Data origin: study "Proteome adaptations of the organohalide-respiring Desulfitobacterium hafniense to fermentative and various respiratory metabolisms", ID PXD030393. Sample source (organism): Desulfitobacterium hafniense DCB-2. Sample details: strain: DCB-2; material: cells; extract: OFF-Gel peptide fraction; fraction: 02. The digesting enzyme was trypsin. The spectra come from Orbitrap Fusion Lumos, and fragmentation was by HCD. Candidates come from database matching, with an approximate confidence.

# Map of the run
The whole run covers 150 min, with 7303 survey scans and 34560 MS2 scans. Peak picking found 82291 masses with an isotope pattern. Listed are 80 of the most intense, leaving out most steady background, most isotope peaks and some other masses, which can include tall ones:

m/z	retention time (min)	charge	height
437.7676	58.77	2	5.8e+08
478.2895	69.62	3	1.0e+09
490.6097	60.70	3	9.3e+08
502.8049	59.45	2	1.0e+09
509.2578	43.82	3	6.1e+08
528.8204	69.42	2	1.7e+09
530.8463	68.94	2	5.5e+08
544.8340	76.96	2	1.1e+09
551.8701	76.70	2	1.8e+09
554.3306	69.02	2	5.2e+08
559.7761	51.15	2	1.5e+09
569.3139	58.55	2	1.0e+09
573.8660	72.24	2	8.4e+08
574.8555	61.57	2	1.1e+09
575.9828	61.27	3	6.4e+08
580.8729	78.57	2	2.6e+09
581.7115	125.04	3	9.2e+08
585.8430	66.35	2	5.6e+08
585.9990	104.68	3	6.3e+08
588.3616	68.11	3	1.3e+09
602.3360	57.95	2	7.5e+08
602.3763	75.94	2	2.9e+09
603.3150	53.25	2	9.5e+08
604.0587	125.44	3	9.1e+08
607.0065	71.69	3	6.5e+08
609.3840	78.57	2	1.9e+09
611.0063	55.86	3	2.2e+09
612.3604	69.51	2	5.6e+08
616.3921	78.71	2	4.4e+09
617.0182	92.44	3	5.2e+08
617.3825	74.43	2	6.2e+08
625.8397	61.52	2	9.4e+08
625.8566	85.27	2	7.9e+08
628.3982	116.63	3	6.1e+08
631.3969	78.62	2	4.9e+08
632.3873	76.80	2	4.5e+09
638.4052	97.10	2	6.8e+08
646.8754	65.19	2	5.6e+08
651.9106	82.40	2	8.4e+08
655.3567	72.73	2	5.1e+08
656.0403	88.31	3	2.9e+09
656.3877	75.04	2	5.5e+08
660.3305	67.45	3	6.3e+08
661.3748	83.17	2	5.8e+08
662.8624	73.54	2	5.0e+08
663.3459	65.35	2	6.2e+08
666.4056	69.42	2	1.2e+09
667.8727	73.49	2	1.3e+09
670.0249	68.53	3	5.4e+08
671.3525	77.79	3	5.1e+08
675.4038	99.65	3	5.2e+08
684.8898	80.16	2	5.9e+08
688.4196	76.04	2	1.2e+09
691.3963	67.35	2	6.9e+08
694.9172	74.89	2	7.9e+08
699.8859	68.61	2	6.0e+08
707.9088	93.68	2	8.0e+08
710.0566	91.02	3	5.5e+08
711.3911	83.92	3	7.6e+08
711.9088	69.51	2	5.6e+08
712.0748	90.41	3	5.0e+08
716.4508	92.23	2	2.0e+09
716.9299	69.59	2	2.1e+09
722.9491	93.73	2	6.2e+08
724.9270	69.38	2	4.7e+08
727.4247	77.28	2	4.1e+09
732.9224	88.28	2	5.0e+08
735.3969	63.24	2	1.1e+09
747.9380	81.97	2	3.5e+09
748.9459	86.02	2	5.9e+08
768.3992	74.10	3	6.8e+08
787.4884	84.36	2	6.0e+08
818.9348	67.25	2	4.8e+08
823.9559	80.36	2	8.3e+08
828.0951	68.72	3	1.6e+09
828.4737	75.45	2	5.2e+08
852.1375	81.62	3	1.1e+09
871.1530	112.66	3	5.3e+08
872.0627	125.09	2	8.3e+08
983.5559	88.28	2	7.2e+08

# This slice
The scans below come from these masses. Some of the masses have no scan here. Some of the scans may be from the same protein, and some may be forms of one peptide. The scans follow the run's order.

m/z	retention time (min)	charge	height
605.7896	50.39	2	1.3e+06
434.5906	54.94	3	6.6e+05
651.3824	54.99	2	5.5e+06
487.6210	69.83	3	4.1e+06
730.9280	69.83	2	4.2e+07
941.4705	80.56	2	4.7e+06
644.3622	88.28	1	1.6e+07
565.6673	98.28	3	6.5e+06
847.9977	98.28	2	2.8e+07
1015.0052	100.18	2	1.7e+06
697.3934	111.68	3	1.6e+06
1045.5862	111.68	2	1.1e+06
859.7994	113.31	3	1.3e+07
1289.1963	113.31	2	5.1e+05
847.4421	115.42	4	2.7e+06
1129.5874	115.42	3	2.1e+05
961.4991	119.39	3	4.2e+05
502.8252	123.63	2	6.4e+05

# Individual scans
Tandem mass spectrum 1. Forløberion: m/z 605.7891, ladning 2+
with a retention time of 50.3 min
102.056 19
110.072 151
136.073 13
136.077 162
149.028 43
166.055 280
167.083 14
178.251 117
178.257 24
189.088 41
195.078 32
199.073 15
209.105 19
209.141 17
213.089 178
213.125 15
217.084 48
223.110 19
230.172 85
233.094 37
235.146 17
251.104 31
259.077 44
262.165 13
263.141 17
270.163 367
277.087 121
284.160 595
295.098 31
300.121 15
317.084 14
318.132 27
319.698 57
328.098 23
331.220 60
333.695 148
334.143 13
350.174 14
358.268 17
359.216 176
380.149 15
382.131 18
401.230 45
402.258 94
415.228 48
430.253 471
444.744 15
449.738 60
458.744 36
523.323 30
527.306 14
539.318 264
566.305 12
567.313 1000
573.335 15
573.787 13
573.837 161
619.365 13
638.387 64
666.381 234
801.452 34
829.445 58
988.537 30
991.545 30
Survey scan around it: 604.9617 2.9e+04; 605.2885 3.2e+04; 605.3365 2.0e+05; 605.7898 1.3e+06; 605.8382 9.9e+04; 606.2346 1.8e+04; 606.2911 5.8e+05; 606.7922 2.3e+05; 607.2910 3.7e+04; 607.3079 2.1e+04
Interpreted peaks:
immonium E	102.06
immonium H	110.07
immonium Y	136.08
y1	166.06
internal SE-CO	189.09
internal SE-H2O	199.07
internal AH	209.11
internal SE	217.08
internal YS-CO	223.11
intact tag	230.17
internal YS-H2O	233.09
internal VY-CO	235.15
internal YS	251.10
internal VY	263.14
y2-H2O	277.09
y2	295.10
y3-CH4SO	318.13
a1	331.22
b4++	333.70
internal VYS	350.17
b1	359.22
internal YSE	380.15
y3	382.13
a2	402.26
b5++	415.23
b2	430.25
b6-H2O++	449.74
b6++	458.74
a3	539.32
b3	567.31
p-CH4SO++	573.79
a4	638.39
b4	666.38
a5	801.45
b5	829.45
ID: [TMT6plex]-EAHVYSEM[Oxidation]
Est. probability: 99%
Source protein: GMP synthase [glutamine-hydrolyzing] (guaA, B8FNW7)

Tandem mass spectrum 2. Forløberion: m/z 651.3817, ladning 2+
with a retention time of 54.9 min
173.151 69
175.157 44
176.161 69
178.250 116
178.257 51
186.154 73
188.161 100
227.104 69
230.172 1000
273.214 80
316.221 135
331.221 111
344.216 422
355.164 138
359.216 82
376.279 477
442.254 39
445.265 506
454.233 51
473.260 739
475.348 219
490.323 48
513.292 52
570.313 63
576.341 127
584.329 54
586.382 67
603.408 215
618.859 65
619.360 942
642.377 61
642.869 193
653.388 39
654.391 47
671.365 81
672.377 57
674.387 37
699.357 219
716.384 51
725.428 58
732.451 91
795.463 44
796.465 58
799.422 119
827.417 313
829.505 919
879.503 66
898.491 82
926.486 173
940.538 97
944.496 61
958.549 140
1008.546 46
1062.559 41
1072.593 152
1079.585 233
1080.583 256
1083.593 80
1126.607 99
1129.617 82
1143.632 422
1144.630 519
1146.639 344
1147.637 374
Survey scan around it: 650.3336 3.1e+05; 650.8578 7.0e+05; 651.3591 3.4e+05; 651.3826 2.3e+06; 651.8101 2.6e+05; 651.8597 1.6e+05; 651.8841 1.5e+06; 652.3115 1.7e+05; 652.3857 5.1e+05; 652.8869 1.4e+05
Interpreted peaks:
internal EP	227.10
intact tag	230.17
a1	316.22
b1	344.22
internal PEQ	355.16
y1	376.28
a2	445.27
internal PEQV	454.23
b2	473.26
y2	475.35
b3	570.31
y3-NH3	586.38
y3	603.41
p-H2O++	642.38
p-NH3++	642.87
a4	671.37
b4	699.36
y4	732.45
a5	799.42
b5	827.42
y5	829.51
a6	898.49
b6	926.49
y6-H2O	940.54
y6	958.55
ID: [TMT6plex]-NEPEQVK[TMT6plex]
Est. probability: 99%
Source protein: GMP synthase [glutamine-hydrolyzing] (guaA, B8FNW7)

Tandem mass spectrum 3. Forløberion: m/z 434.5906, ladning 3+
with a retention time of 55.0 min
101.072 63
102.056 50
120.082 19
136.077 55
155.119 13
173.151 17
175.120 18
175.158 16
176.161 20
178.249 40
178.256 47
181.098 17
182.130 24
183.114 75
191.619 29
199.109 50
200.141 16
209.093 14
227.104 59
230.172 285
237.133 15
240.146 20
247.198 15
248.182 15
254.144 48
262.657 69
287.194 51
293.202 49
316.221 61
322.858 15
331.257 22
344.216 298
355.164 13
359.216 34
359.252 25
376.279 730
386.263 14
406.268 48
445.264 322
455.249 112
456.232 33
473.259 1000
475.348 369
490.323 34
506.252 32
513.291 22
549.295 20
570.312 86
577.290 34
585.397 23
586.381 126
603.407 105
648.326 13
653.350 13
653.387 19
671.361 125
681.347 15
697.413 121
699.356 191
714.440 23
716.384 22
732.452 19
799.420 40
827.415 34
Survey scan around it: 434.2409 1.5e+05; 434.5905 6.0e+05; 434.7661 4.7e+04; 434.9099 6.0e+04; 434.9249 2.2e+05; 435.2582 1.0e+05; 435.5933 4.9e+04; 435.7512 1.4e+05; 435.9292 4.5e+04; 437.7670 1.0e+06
The same neutral mass as scan 2, at another charge and at about the same time. Recurring here: scan 2's b2, b3, b4, b5, y1, y2, y3 and y4.
Interpreted peaks:
immonium Q	101.07
immonium E	102.06
internal EP-CO	199.11
internal EP-H2O	209.09
internal EP	227.10
intact tag	230.17
a1	316.22
b1	344.22
internal PEQ	355.16
y1-NH3	359.25
y1	376.28
a2	445.26
b2-H2O	455.25
b2-NH3	456.23
b2	473.26
y2	475.35
b3	570.31
y3-H2O	585.40
y3-NH3	586.38
y3	603.41
a4	671.36
b4-H2O	681.35
b4	699.36
y4-H2O	714.44
y4	732.45
a5	799.42
b5	827.42
ID: [TMT6plex]-NEPEQVK[TMT6plex]
Est. probability: 99%
Source protein: GMP synthase [glutamine-hydrolyzing] (guaA, B8FNW7)

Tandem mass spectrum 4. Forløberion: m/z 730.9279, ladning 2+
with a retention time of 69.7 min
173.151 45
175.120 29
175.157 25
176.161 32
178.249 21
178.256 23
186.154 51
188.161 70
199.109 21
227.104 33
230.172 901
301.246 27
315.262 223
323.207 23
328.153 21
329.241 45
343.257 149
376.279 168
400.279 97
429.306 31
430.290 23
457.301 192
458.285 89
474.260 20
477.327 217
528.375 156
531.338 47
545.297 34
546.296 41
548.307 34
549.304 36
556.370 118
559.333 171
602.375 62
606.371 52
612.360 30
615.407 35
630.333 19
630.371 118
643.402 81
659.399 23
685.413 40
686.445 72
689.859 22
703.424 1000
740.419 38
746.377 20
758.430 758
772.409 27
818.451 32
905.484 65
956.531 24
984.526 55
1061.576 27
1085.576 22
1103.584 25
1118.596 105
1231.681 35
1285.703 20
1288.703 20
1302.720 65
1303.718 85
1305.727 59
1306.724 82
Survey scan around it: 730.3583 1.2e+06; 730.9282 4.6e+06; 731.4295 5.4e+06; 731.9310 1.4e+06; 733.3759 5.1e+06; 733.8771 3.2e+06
Interpreted peaks:
internal PE-CO	199.11
internal PE	227.10
intact tag	230.17
a1	315.26
internal PET	328.15
b1	343.26
y1	376.28
b2	400.28
a3	429.31
b3	457.30
y2	477.33
a4	528.38
b4	556.37
y3	606.37
a5	615.41
b5	643.40
y4-H2O	685.41
y4	703.42
b6-H2O	740.42
b6	758.43
y5	818.45
y6	905.48
a8	956.53
b8	984.53
y8	1061.58
b9	1085.58
y9	1118.60
ID: [TMT6plex]-IGGVSDPETK[TMT6plex]
Est. probability: 99%
Source protein: GMP synthase [glutamine-hydrolyzing] (guaA, B8FNW7)

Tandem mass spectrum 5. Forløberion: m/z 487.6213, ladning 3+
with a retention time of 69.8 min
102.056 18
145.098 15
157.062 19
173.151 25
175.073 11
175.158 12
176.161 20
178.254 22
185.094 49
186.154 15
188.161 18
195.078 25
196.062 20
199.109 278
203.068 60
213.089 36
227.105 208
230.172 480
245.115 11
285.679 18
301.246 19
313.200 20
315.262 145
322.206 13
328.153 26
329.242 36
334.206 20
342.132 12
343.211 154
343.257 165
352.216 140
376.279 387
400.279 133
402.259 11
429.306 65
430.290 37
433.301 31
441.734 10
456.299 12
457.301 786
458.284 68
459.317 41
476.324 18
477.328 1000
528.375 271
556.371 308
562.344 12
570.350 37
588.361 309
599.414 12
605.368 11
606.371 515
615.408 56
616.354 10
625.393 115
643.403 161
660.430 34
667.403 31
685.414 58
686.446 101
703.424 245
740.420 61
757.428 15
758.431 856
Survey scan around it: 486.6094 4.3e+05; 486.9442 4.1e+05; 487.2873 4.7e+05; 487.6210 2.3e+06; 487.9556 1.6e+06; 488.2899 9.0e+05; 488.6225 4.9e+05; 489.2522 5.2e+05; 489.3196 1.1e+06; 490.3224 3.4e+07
The same neutral mass as scan 4, in a different charge state and at about the same time. Shared peaks include that scan's b3, b4, b5, b6, y1, y2, y3 and y4.
Interpreted peaks:
immonium E	102.06
internal SD-CO	175.07
internal DP-CO	185.09
internal PE-CO	199.11
internal SD	203.07
internal DP	213.09
internal PE	227.11
intact tag	230.17
a1	315.26
internal PET	328.15
internal DPE	342.13
y4-H2O++	343.21
b1	343.26
y4++	352.22
y1	376.28
b2	400.28
a3	429.31
b3	457.30
y2-H2O	459.32
y2	477.33
a4	528.38
b4	556.37
y3-H2O	588.36
y3	606.37
a5	615.41
b5-H2O	625.39
b5	643.40
y4-H2O	685.41
y4	703.42
b6-H2O	740.42
b6	758.43
ID: [TMT6plex]-IGGVSDPETK[TMT6plex]
Est. probability: 99%
Source protein: GMP synthase [glutamine-hydrolyzing] (guaA, B8FNW7)

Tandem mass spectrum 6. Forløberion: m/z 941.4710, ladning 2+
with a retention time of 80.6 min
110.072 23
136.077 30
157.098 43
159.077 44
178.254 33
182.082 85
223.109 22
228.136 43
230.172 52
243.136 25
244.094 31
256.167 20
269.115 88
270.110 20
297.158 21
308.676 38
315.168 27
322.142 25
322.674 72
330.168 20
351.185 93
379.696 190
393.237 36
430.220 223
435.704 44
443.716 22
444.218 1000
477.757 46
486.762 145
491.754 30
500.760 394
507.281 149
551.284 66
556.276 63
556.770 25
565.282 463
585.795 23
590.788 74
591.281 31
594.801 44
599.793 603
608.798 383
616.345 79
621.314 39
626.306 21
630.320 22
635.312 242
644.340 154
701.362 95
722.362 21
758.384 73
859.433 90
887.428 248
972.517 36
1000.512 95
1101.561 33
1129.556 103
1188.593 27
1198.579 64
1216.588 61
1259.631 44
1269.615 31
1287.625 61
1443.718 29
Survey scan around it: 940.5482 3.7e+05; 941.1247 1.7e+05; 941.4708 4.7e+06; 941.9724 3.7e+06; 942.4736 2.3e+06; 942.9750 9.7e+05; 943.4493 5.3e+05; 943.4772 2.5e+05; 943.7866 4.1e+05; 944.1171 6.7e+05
Interpreted peaks:
immonium H	110.07
immonium Y	136.08
internal VG	157.10
internal SA	159.08
y1	182.08
internal AVG	228.14
intact tag	230.17
internal EL	243.14
internal GGE	244.09
internal VGV	256.17
y2	269.12
internal SAVG	315.17
y3-H2O	322.14
internal LES	330.17
b1	393.24
b2	507.28
b8-H2O++	556.28
b8-NH3++	556.77
b8++	565.28
b9-H2O++	599.79
b9++	608.80
a3	616.35
b10-H2O++	635.31
b3	644.34
b4	701.36
b12++	722.36
b5	758.38
a6	859.43
b6	887.43
a7	972.52
b7	1000.51
a8	1101.56
b8	1129.56
a9	1188.59
b9-H2O	1198.58
b9	1216.59
a10	1259.63
b10-H2O	1269.62
b10	1287.63
b12	1443.72
ID: [TMT6plex]-YNHGGELESAVGVASY
Est. probability: 99%
Source protein: Carboxyl-terminal protease (Dhaf_4739, B8FYY2)

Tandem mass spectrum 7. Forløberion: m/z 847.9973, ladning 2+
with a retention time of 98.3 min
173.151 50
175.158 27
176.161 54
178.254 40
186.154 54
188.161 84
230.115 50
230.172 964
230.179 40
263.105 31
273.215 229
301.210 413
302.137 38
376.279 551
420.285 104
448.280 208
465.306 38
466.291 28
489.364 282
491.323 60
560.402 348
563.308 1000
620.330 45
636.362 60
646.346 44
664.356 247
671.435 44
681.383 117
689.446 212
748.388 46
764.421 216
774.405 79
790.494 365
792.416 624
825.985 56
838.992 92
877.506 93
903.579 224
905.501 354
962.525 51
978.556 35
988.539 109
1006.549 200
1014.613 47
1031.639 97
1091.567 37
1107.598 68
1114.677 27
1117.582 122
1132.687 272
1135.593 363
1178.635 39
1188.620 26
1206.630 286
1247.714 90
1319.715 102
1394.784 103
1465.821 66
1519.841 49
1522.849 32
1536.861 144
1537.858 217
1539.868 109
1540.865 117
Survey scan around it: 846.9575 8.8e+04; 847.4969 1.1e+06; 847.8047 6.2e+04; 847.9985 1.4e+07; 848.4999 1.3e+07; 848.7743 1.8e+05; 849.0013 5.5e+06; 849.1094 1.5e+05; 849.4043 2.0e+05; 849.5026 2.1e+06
Interpreted peaks:
internal TQ	230.12
intact tag	230.17
internal FD	263.11
a1	273.22
b1	301.21
internal TEA	302.14
y1	376.28
a2	420.29
b2	448.28
y2	489.36
y3	560.40
b3	563.31
a4	636.36
b4-H2O	646.35
b4	664.36
y4-H2O	671.44
y4	689.45
a5	764.42
b5-H2O	774.41
y5	790.49
b5	792.42
p-H2O++	838.99
a6	877.51
y6	903.58
b6	905.50
a7	978.56
b7-H2O	988.54
b7	1006.55
y7-NH3	1014.61
y7	1031.64
a8	1107.60
y8-H2O	1114.68
b8-H2O	1117.58
y8	1132.69
b8	1135.59
a9	1178.64
b9-H2O	1188.62
b9	1206.63
y9	1247.71
b10	1319.72
y10	1394.78
ID: [TMT6plex]-AFDTQLTEALK[TMT6plex]
Est. probability: 99%
Source protein: Carboxyl-terminal protease (Dhaf_4739, B8FYY2)

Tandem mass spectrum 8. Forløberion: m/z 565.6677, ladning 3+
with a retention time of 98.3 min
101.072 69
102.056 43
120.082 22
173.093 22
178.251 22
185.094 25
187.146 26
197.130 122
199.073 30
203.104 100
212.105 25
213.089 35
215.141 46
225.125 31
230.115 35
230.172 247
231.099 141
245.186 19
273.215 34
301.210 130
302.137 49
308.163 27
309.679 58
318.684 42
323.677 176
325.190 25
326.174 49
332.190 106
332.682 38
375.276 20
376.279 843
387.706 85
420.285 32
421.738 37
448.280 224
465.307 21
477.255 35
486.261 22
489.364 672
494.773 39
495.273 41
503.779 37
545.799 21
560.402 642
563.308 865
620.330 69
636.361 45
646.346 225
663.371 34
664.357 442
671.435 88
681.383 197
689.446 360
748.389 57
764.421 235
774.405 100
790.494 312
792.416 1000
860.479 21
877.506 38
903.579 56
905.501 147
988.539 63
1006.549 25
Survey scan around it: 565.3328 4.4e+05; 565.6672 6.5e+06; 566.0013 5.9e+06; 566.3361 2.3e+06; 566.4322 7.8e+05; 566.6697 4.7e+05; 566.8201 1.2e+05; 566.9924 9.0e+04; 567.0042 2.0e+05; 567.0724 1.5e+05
The same neutral mass as scan 7, in a different charge state and at about the same time. Shared peaks include scan 7's b6, b7, y1, y2, y3, y4, y5 and y6.
Interpreted peaks:
immonium Q	101.07
immonium E	102.06
immonium F	120.08
internal LT-CO	187.15
internal LT-H2O	197.13
internal TE-CO	203.10
internal TQ-H2O	212.11
internal TE-H2O	213.09
internal LT	215.14
internal TQ	230.12
intact tag	230.17
internal TE	231.10
y2++	245.19
a1	273.22
b1	301.21
internal TEA	302.14
y1	376.28
a2	420.29
b2	448.28
y2	489.36
y3	560.40
b3	563.31
a4	636.36
b4-H2O	646.35
b4	664.36
y4-H2O	671.44
y4	689.45
a5	764.42
b5-H2O	774.41
y5	790.49
b5	792.42
a6	877.51
y6	903.58
b6	905.50
b7-H2O	988.54
b7	1006.55
ID: [TMT6plex]-AFDTQLTEALK[TMT6plex]
Est. probability: 99%
Source protein: Carboxyl-terminal protease (Dhaf_4739, B8FYY2)

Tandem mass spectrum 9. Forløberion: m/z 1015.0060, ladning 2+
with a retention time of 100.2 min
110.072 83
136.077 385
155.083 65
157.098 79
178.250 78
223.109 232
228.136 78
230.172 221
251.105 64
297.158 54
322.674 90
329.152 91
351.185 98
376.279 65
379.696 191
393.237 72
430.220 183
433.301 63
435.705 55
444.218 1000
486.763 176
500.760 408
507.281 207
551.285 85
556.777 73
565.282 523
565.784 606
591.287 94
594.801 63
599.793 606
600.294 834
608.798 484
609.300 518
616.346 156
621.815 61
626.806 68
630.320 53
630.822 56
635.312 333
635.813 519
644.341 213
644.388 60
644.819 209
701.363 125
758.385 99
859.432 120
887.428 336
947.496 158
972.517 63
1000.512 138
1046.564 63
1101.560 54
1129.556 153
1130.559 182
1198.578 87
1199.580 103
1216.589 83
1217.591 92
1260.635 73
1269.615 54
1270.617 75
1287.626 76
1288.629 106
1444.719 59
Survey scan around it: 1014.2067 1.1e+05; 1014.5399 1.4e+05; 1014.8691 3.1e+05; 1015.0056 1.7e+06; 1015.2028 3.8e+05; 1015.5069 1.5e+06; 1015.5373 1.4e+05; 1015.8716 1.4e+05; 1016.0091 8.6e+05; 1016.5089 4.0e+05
Against scan 6, this peptide measures about 147.07 Da heavier. Shared peaks include scan 6's b5, b6, b7, b8, b8++, b9, b9++ and b10. Moved by the same mass: that scan's y1 to 329.15 (y2 here).
Interpreted peaks:
immonium H	110.07
immonium Y	136.08
internal AVG	228.14
intact tag	230.17
y2	329.15
b1	393.24
b2	507.28
b8++	565.28
b8++ iso1	565.78
b9-H2O++	599.79
b9-H2O++ iso1	600.29
b9++	608.80
b9++ iso1	609.30
a3	616.35
b10-H2O++	635.31
b10-H2O++ iso1	635.81
b3	644.34
b4	701.36
b5	758.39
a6	859.43
b6	887.43
a7	972.52
b7	1000.51
a8	1101.56
b8	1129.56
b8 iso1	1130.56
b9-H2O	1198.58
b9-H2O iso1	1199.58
b9	1216.59
b9 iso1	1217.59
b10-H2O	1269.62
b10-H2O iso1	1270.62
b10	1287.63
b10 iso1	1288.63
ID: [TMT6plex]-YNHGGELESAVGVASYF
Est. probability: 99%
Source protein: Carboxyl-terminal protease (Dhaf_4739, B8FYY2)

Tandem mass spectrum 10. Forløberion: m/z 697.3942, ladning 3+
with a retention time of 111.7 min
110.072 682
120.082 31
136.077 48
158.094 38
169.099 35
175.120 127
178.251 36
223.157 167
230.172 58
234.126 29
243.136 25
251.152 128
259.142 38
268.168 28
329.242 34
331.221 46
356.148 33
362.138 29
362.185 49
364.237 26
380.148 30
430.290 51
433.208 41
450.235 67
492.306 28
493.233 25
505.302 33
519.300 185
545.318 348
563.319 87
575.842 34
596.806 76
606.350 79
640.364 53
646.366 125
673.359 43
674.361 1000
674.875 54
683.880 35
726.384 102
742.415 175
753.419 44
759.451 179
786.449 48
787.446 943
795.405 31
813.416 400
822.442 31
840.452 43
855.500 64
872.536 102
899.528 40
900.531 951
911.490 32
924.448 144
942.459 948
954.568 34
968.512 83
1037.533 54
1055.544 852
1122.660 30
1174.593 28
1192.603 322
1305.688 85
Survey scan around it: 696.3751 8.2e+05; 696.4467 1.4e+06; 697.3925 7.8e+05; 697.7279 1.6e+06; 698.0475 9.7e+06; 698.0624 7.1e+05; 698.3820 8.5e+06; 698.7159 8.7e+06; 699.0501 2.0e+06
Interpreted peaks:
immonium F	120.08
immonium Y	136.08
y1-NH3	158.09
y1	175.12
intact tag	230.17
b1	329.24
b2	492.31
b3	606.35
y6	742.42
b4	753.42
b5-H2O	822.44
b5	840.45
y7	855.50
b6	911.49
y8	954.57
b7	968.51
y10	1122.66
ID: [TMT6plex]-VYNFSAGPAVLPEEVLR
Est. probability: 90%
Source protein: Phosphoserine aminotransferase (serC, B8FWT2)

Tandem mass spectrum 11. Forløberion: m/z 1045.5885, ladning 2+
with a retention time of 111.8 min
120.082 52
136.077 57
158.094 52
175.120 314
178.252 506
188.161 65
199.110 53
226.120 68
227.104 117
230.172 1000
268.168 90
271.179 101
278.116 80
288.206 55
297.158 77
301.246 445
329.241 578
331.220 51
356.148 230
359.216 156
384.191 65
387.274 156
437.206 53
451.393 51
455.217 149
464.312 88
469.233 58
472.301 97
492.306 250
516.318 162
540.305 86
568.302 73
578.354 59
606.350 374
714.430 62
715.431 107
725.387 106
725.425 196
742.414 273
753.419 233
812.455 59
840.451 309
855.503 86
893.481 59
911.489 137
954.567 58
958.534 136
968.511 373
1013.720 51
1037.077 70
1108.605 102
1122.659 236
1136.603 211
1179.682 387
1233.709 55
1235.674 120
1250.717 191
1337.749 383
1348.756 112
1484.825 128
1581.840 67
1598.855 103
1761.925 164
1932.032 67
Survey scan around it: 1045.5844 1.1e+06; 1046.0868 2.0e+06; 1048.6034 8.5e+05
The same neutral mass as scan 10, at another charge and at about the same time. Recurring here: that scan's b5, b6, b7, y1, y6, y7, y8 and y10.
Interpreted peaks:
immonium F	120.08
immonium Y	136.08
y1-NH3	158.09
y1	175.12
internal PE-CO	199.11
internal AGP	226.12
internal PE	227.10
intact tag	230.17
internal PAV	268.17
y2-NH3	271.18
internal YN	278.12
y2	288.21
internal AGPA	297.16
a1	301.25
b1	329.24
internal PEE	356.15
y3	387.27
internal PEEV	455.22
a2	464.31
internal LPEE	469.23
b2	492.31
y4	516.32
internal PEEVL	568.30
a3	578.35
b3	606.35
y6-NH3	725.39
a4	725.43
y6	742.41
b4	753.42
a5	812.46
b5	840.45
y7	855.50
b6-H2O	893.48
b6	911.49
y8	954.57
b7	968.51
p-NH3++	1037.08
a9	1108.61
y10	1122.66
b9	1136.60
y11	1179.68
b10	1235.67
y12	1250.72
y13	1337.75
b11	1348.76
y14	1484.83
y15-NH3	1581.84
y15	1598.86
y16	1761.93
ID: [TMT6plex]-VYNFSAGPAVLPEEVLR
Est. probability: 99%
Source protein: Phosphoserine aminotransferase (serC, B8FWT2)

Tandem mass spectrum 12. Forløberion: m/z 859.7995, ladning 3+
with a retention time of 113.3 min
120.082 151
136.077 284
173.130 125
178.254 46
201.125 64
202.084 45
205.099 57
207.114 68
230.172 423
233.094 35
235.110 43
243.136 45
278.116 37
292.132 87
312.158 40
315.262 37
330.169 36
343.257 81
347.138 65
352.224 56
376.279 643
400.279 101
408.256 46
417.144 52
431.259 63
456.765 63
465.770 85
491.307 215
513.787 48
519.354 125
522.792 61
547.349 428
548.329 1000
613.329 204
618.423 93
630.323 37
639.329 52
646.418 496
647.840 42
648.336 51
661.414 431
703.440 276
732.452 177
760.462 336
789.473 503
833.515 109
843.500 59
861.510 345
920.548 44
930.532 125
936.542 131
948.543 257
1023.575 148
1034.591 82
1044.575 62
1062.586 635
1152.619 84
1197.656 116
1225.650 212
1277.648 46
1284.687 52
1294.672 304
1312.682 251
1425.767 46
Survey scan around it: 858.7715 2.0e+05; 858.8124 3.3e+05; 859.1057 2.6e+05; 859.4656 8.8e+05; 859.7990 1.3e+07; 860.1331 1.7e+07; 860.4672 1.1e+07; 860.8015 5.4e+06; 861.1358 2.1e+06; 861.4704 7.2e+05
Interpreted peaks:
immonium F	120.08
immonium Y	136.08
internal SI-CO	173.13
internal SI	201.13
internal SN	202.08
internal GF	205.10
internal SF-CO	207.11
intact tag	230.17
internal SF	235.11
internal IE	243.14
internal NY	278.12
internal SFG	292.13
internal SIE-H2O	312.16
a1	315.26
internal SIE	330.17
b1	343.26
y1	376.28
b2	400.28
y2	491.31
a3	519.35
b3	547.35
y3	548.33
a4	618.42
b4	646.42
y4	661.41
b5	703.44
y5	732.45
b6	760.46
y6	789.47
a7	833.52
b7-H2O	843.50
b7	861.51
a8	920.55
b8-H2O	930.53
y7	936.54
b8	948.54
y8	1023.58
a9	1034.59
b9-H2O	1044.58
b9	1062.59
y9	1152.62
a10	1197.66
b10	1225.65
a11	1284.69
b11-H2O	1294.67
b11	1312.68
b12	1425.77
ID: [TMT6plex]-LGFVGGTSNYSIESFGAIGDK[TMT6plex]
Est. probability: 99%
Source protein: Urocanate reductase (Dhaf_3960, B8FSI5)

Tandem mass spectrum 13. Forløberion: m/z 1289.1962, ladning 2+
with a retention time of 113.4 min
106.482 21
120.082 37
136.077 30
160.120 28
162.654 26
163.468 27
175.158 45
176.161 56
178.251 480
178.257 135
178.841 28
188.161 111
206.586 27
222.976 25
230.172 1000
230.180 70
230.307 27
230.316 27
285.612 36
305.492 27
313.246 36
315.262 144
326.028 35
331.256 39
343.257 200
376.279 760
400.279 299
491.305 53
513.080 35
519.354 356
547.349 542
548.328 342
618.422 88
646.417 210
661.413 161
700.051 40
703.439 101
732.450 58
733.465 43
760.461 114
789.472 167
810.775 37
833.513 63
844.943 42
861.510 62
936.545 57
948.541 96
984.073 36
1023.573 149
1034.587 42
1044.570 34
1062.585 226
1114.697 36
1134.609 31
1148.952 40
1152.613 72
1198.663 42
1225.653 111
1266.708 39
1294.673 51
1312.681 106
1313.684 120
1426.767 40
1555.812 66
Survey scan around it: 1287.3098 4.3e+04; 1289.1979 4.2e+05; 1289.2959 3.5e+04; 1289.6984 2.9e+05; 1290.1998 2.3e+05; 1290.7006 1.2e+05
Same neutral mass as scan 12, in a different charge state and at about the same time. Shared peaks include scan 12's y2, y3, y4, y5, y6, y7, y8 and y9.
Interpreted peaks:
immonium F	120.08
immonium Y	136.08
intact tag	230.17
a1	315.26
b1	343.26
y1	376.28
b2	400.28
y2	491.31
a3	519.35
b3	547.35
y3	548.33
a4	618.42
b4	646.42
y4	661.41
b5	703.44
y5	732.45
b6	760.46
y6	789.47
a7	833.51
b7	861.51
y7	936.55
b8	948.54
y8	1023.57
a9	1034.59
b9-H2O	1044.57
b9	1062.59
y9-H2O	1134.61
y9	1152.61
b10	1225.65
b11-H2O	1294.67
b11	1312.68
b11 iso1	1313.68
ID: [TMT6plex]-LGFVGGTSNYSIESFGAIGDK[TMT6plex]
Est. probability: 99%
Source protein: Urocanate reductase (Dhaf_3960, B8FSI5)

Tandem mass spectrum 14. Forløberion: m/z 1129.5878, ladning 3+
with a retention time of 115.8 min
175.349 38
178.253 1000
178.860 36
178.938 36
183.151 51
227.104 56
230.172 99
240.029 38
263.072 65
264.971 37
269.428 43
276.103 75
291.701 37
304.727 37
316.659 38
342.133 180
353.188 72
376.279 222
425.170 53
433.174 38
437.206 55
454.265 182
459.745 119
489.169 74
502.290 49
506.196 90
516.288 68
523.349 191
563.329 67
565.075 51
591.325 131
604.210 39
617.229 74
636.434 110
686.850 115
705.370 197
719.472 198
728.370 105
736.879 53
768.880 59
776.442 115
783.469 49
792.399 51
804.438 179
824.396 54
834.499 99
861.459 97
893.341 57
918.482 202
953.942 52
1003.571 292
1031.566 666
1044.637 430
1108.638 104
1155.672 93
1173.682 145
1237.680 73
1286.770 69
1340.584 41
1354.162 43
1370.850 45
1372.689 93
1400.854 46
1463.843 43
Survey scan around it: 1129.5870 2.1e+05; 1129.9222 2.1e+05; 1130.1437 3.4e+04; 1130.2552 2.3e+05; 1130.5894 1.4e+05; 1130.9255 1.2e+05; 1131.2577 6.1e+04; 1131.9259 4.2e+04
Interpreted peaks:
internal PE	227.10
intact tag	230.17
internal DM[Oxidation]	263.07
internal M[Oxidation]Q	276.10
internal PED	342.13
b4++	353.19
y1	376.28
b2	454.27
b7++	459.75
internal PEDM[Oxidation]	489.17
b8++	516.29
y2	523.35
a3	563.33
b3	591.33
internal PEDM[Oxidation]Q	617.23
y3	636.43
b11++	686.85
b4	705.37
y4-CH4SO	719.47
a5	776.44
y4	783.47
b5	804.44
b13++	824.40
y5-CH4SO	834.50
b6	861.46
b7	918.48
b15-NH3++	953.94
a8	1003.57
b8	1031.57
y7-CH4SO	1044.64
y7	1108.64
y8-CH4SO	1173.68
y8	1237.68
y9-CH4SO	1286.77
b11	1372.69
y10	1463.84
ID: [TMT6plex]-SHHNVGGLPEDM[Oxidation]QFELIEPLDM[Oxidation]LFK[TMT6plex]
Est. probability: 99%
Source protein: GMP synthase [glutamine-hydrolyzing] (guaA, B8FNW7)

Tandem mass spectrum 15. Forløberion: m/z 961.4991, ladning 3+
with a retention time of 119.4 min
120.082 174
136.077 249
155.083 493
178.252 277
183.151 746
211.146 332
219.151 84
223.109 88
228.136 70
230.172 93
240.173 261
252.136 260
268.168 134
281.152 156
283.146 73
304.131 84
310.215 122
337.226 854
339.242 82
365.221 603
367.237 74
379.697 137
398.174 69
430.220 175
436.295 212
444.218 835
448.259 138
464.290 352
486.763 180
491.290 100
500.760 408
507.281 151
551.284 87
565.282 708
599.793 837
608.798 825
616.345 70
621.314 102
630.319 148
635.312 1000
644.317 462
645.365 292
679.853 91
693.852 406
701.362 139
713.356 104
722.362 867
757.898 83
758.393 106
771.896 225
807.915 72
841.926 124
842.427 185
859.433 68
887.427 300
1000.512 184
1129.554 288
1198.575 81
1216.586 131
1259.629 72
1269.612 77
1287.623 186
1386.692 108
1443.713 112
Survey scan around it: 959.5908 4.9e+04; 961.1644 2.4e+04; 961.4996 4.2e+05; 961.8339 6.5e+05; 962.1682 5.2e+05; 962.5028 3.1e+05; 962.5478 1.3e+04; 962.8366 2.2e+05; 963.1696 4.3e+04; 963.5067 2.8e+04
Against scan 9, this peptide measures about 853.48 Da heavier. Recurring here: that scan's b4, b6, b7, b8, b8++, b9, b9++ and b10.
Interpreted peaks:
immonium F	120.08
immonium Y	136.08
internal PG	155.08
internal PI-CO	183.15
internal PI	211.15
internal VQ	228.14
intact tag	230.17
internal PGP	252.14
internal GPI	268.17
y2	281.15
internal PIV	310.22
internal PGPI	365.22
internal GPIV	367.24
b5++	379.70
internal SYF	398.17
b6++	444.22
internal PGPIV	464.29
y4	491.29
b7++	500.76
b2	507.28
b8++	565.28
b9-H2O++	599.79
b9++	608.80
a3	616.35
b10-H2O++	635.31
b10++	644.32
y6	645.37
b11++	693.85
b4	701.36
b12-H2O++	713.36
b12++	722.36
b13++	771.90
b15-H2O++	841.93
b15-NH3++	842.43
a6	859.43
b6	887.43
b7	1000.51
b8	1129.55
b9-H2O	1198.58
b9	1216.59
a10	1259.63
b10-H2O	1269.61
b10	1287.62
b11	1386.69
b12	1443.71
ID: [TMT6plex]-YNHGGELESAVGVASYFVQPGPIVY
Est. probability: 99%
Source protein: Carboxyl-terminal protease (Dhaf_4739, B8FYY2)

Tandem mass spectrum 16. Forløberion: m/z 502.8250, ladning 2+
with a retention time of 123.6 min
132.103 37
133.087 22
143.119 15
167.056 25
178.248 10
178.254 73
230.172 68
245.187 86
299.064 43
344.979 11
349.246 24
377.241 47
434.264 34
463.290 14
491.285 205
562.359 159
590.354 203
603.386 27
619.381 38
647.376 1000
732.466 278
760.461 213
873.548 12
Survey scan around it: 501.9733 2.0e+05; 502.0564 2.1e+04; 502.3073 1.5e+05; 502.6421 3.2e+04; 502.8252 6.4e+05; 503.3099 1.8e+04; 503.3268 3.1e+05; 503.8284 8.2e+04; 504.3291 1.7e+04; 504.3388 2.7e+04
Interpreted peaks:
y1	132.10
intact tag	230.17
y2	245.19
a1	349.25
b1	377.24
b2	434.26
a3	463.29
b3	491.29
a4	562.36
b4	590.35
a5	619.38
b5	647.38
a6	732.47
b6	760.46
b7	873.55
ID: [TMT6plex]-FGGVGIIL
Est. probability: 99%
Source protein: Carboxyl-terminal protease (Dhaf_4739, B8FYY2)

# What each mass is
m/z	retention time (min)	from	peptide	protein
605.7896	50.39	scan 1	[TMT6plex]-EAHVYSEM[Oxidation]	guaA
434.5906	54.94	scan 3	[TMT6plex]-NEPEQVK[TMT6plex]	guaA
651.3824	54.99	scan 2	[TMT6plex]-NEPEQVK[TMT6plex]	guaA
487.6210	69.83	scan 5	[TMT6plex]-IGGVSDPETK[TMT6plex]	guaA
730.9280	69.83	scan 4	[TMT6plex]-IGGVSDPETK[TMT6plex]	guaA
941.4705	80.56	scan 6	[TMT6plex]-YNHGGELESAVGVASY	Carboxyl-terminal protease (B8FYY2)
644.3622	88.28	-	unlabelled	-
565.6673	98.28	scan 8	[TMT6plex]-AFDTQLTEALK[TMT6plex]	Carboxyl-terminal protease (B8FYY2)
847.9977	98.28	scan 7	[TMT6plex]-AFDTQLTEALK[TMT6plex]	Carboxyl-terminal protease (B8FYY2)
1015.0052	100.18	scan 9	[TMT6plex]-YNHGGELESAVGVASYF	Carboxyl-terminal protease (B8FYY2)
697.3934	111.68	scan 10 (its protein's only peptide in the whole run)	[TMT6plex]-VYNFSAGPAVLPEEVLR	serC (rests on one peptide)
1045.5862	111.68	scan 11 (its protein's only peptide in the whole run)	[TMT6plex]-VYNFSAGPAVLPEEVLR	serC (rests on one peptide)
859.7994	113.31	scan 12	[TMT6plex]-LGFVGGTSNYSIESFGAIGDK[TMT6plex]	Urocanate reductase (B8FSI5)
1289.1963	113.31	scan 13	[TMT6plex]-LGFVGGTSNYSIESFGAIGDK[TMT6plex]	Urocanate reductase (B8FSI5)
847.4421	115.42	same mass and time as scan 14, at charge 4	[TMT6plex]-SHHNVGGLPEDM[Oxidation]QFELIEPLDM[Oxidation]LFK[TMT6plex]	guaA
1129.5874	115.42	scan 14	[TMT6plex]-SHHNVGGLPEDM[Oxidation]QFELIEPLDM[Oxidation]LFK[TMT6plex]	guaA
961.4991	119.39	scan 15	[TMT6plex]-YNHGGELESAVGVASYFVQPGPIVY	Carboxyl-terminal protease (B8FYY2)
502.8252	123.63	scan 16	[TMT6plex]-FGGVGIIL	Carboxyl-terminal protease (B8FYY2)

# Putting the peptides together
- Scans 1, 2, 3, 4, 5 and 14: 4 peptides of GMP synthase [glutamine-hydrolyzing] (guaA, B8FNW7). These scans cover residues 25-32, 256-262, 286-295 and 342-366 of its 510 residues.
- Scans 6, 7, 8, 9, 15 and 16: 5 peptides of Carboxyl-terminal protease (Dhaf_4739, B8FYY2). These scans cover residues 100-107, 240-264 and 378-388 of its 395 residues.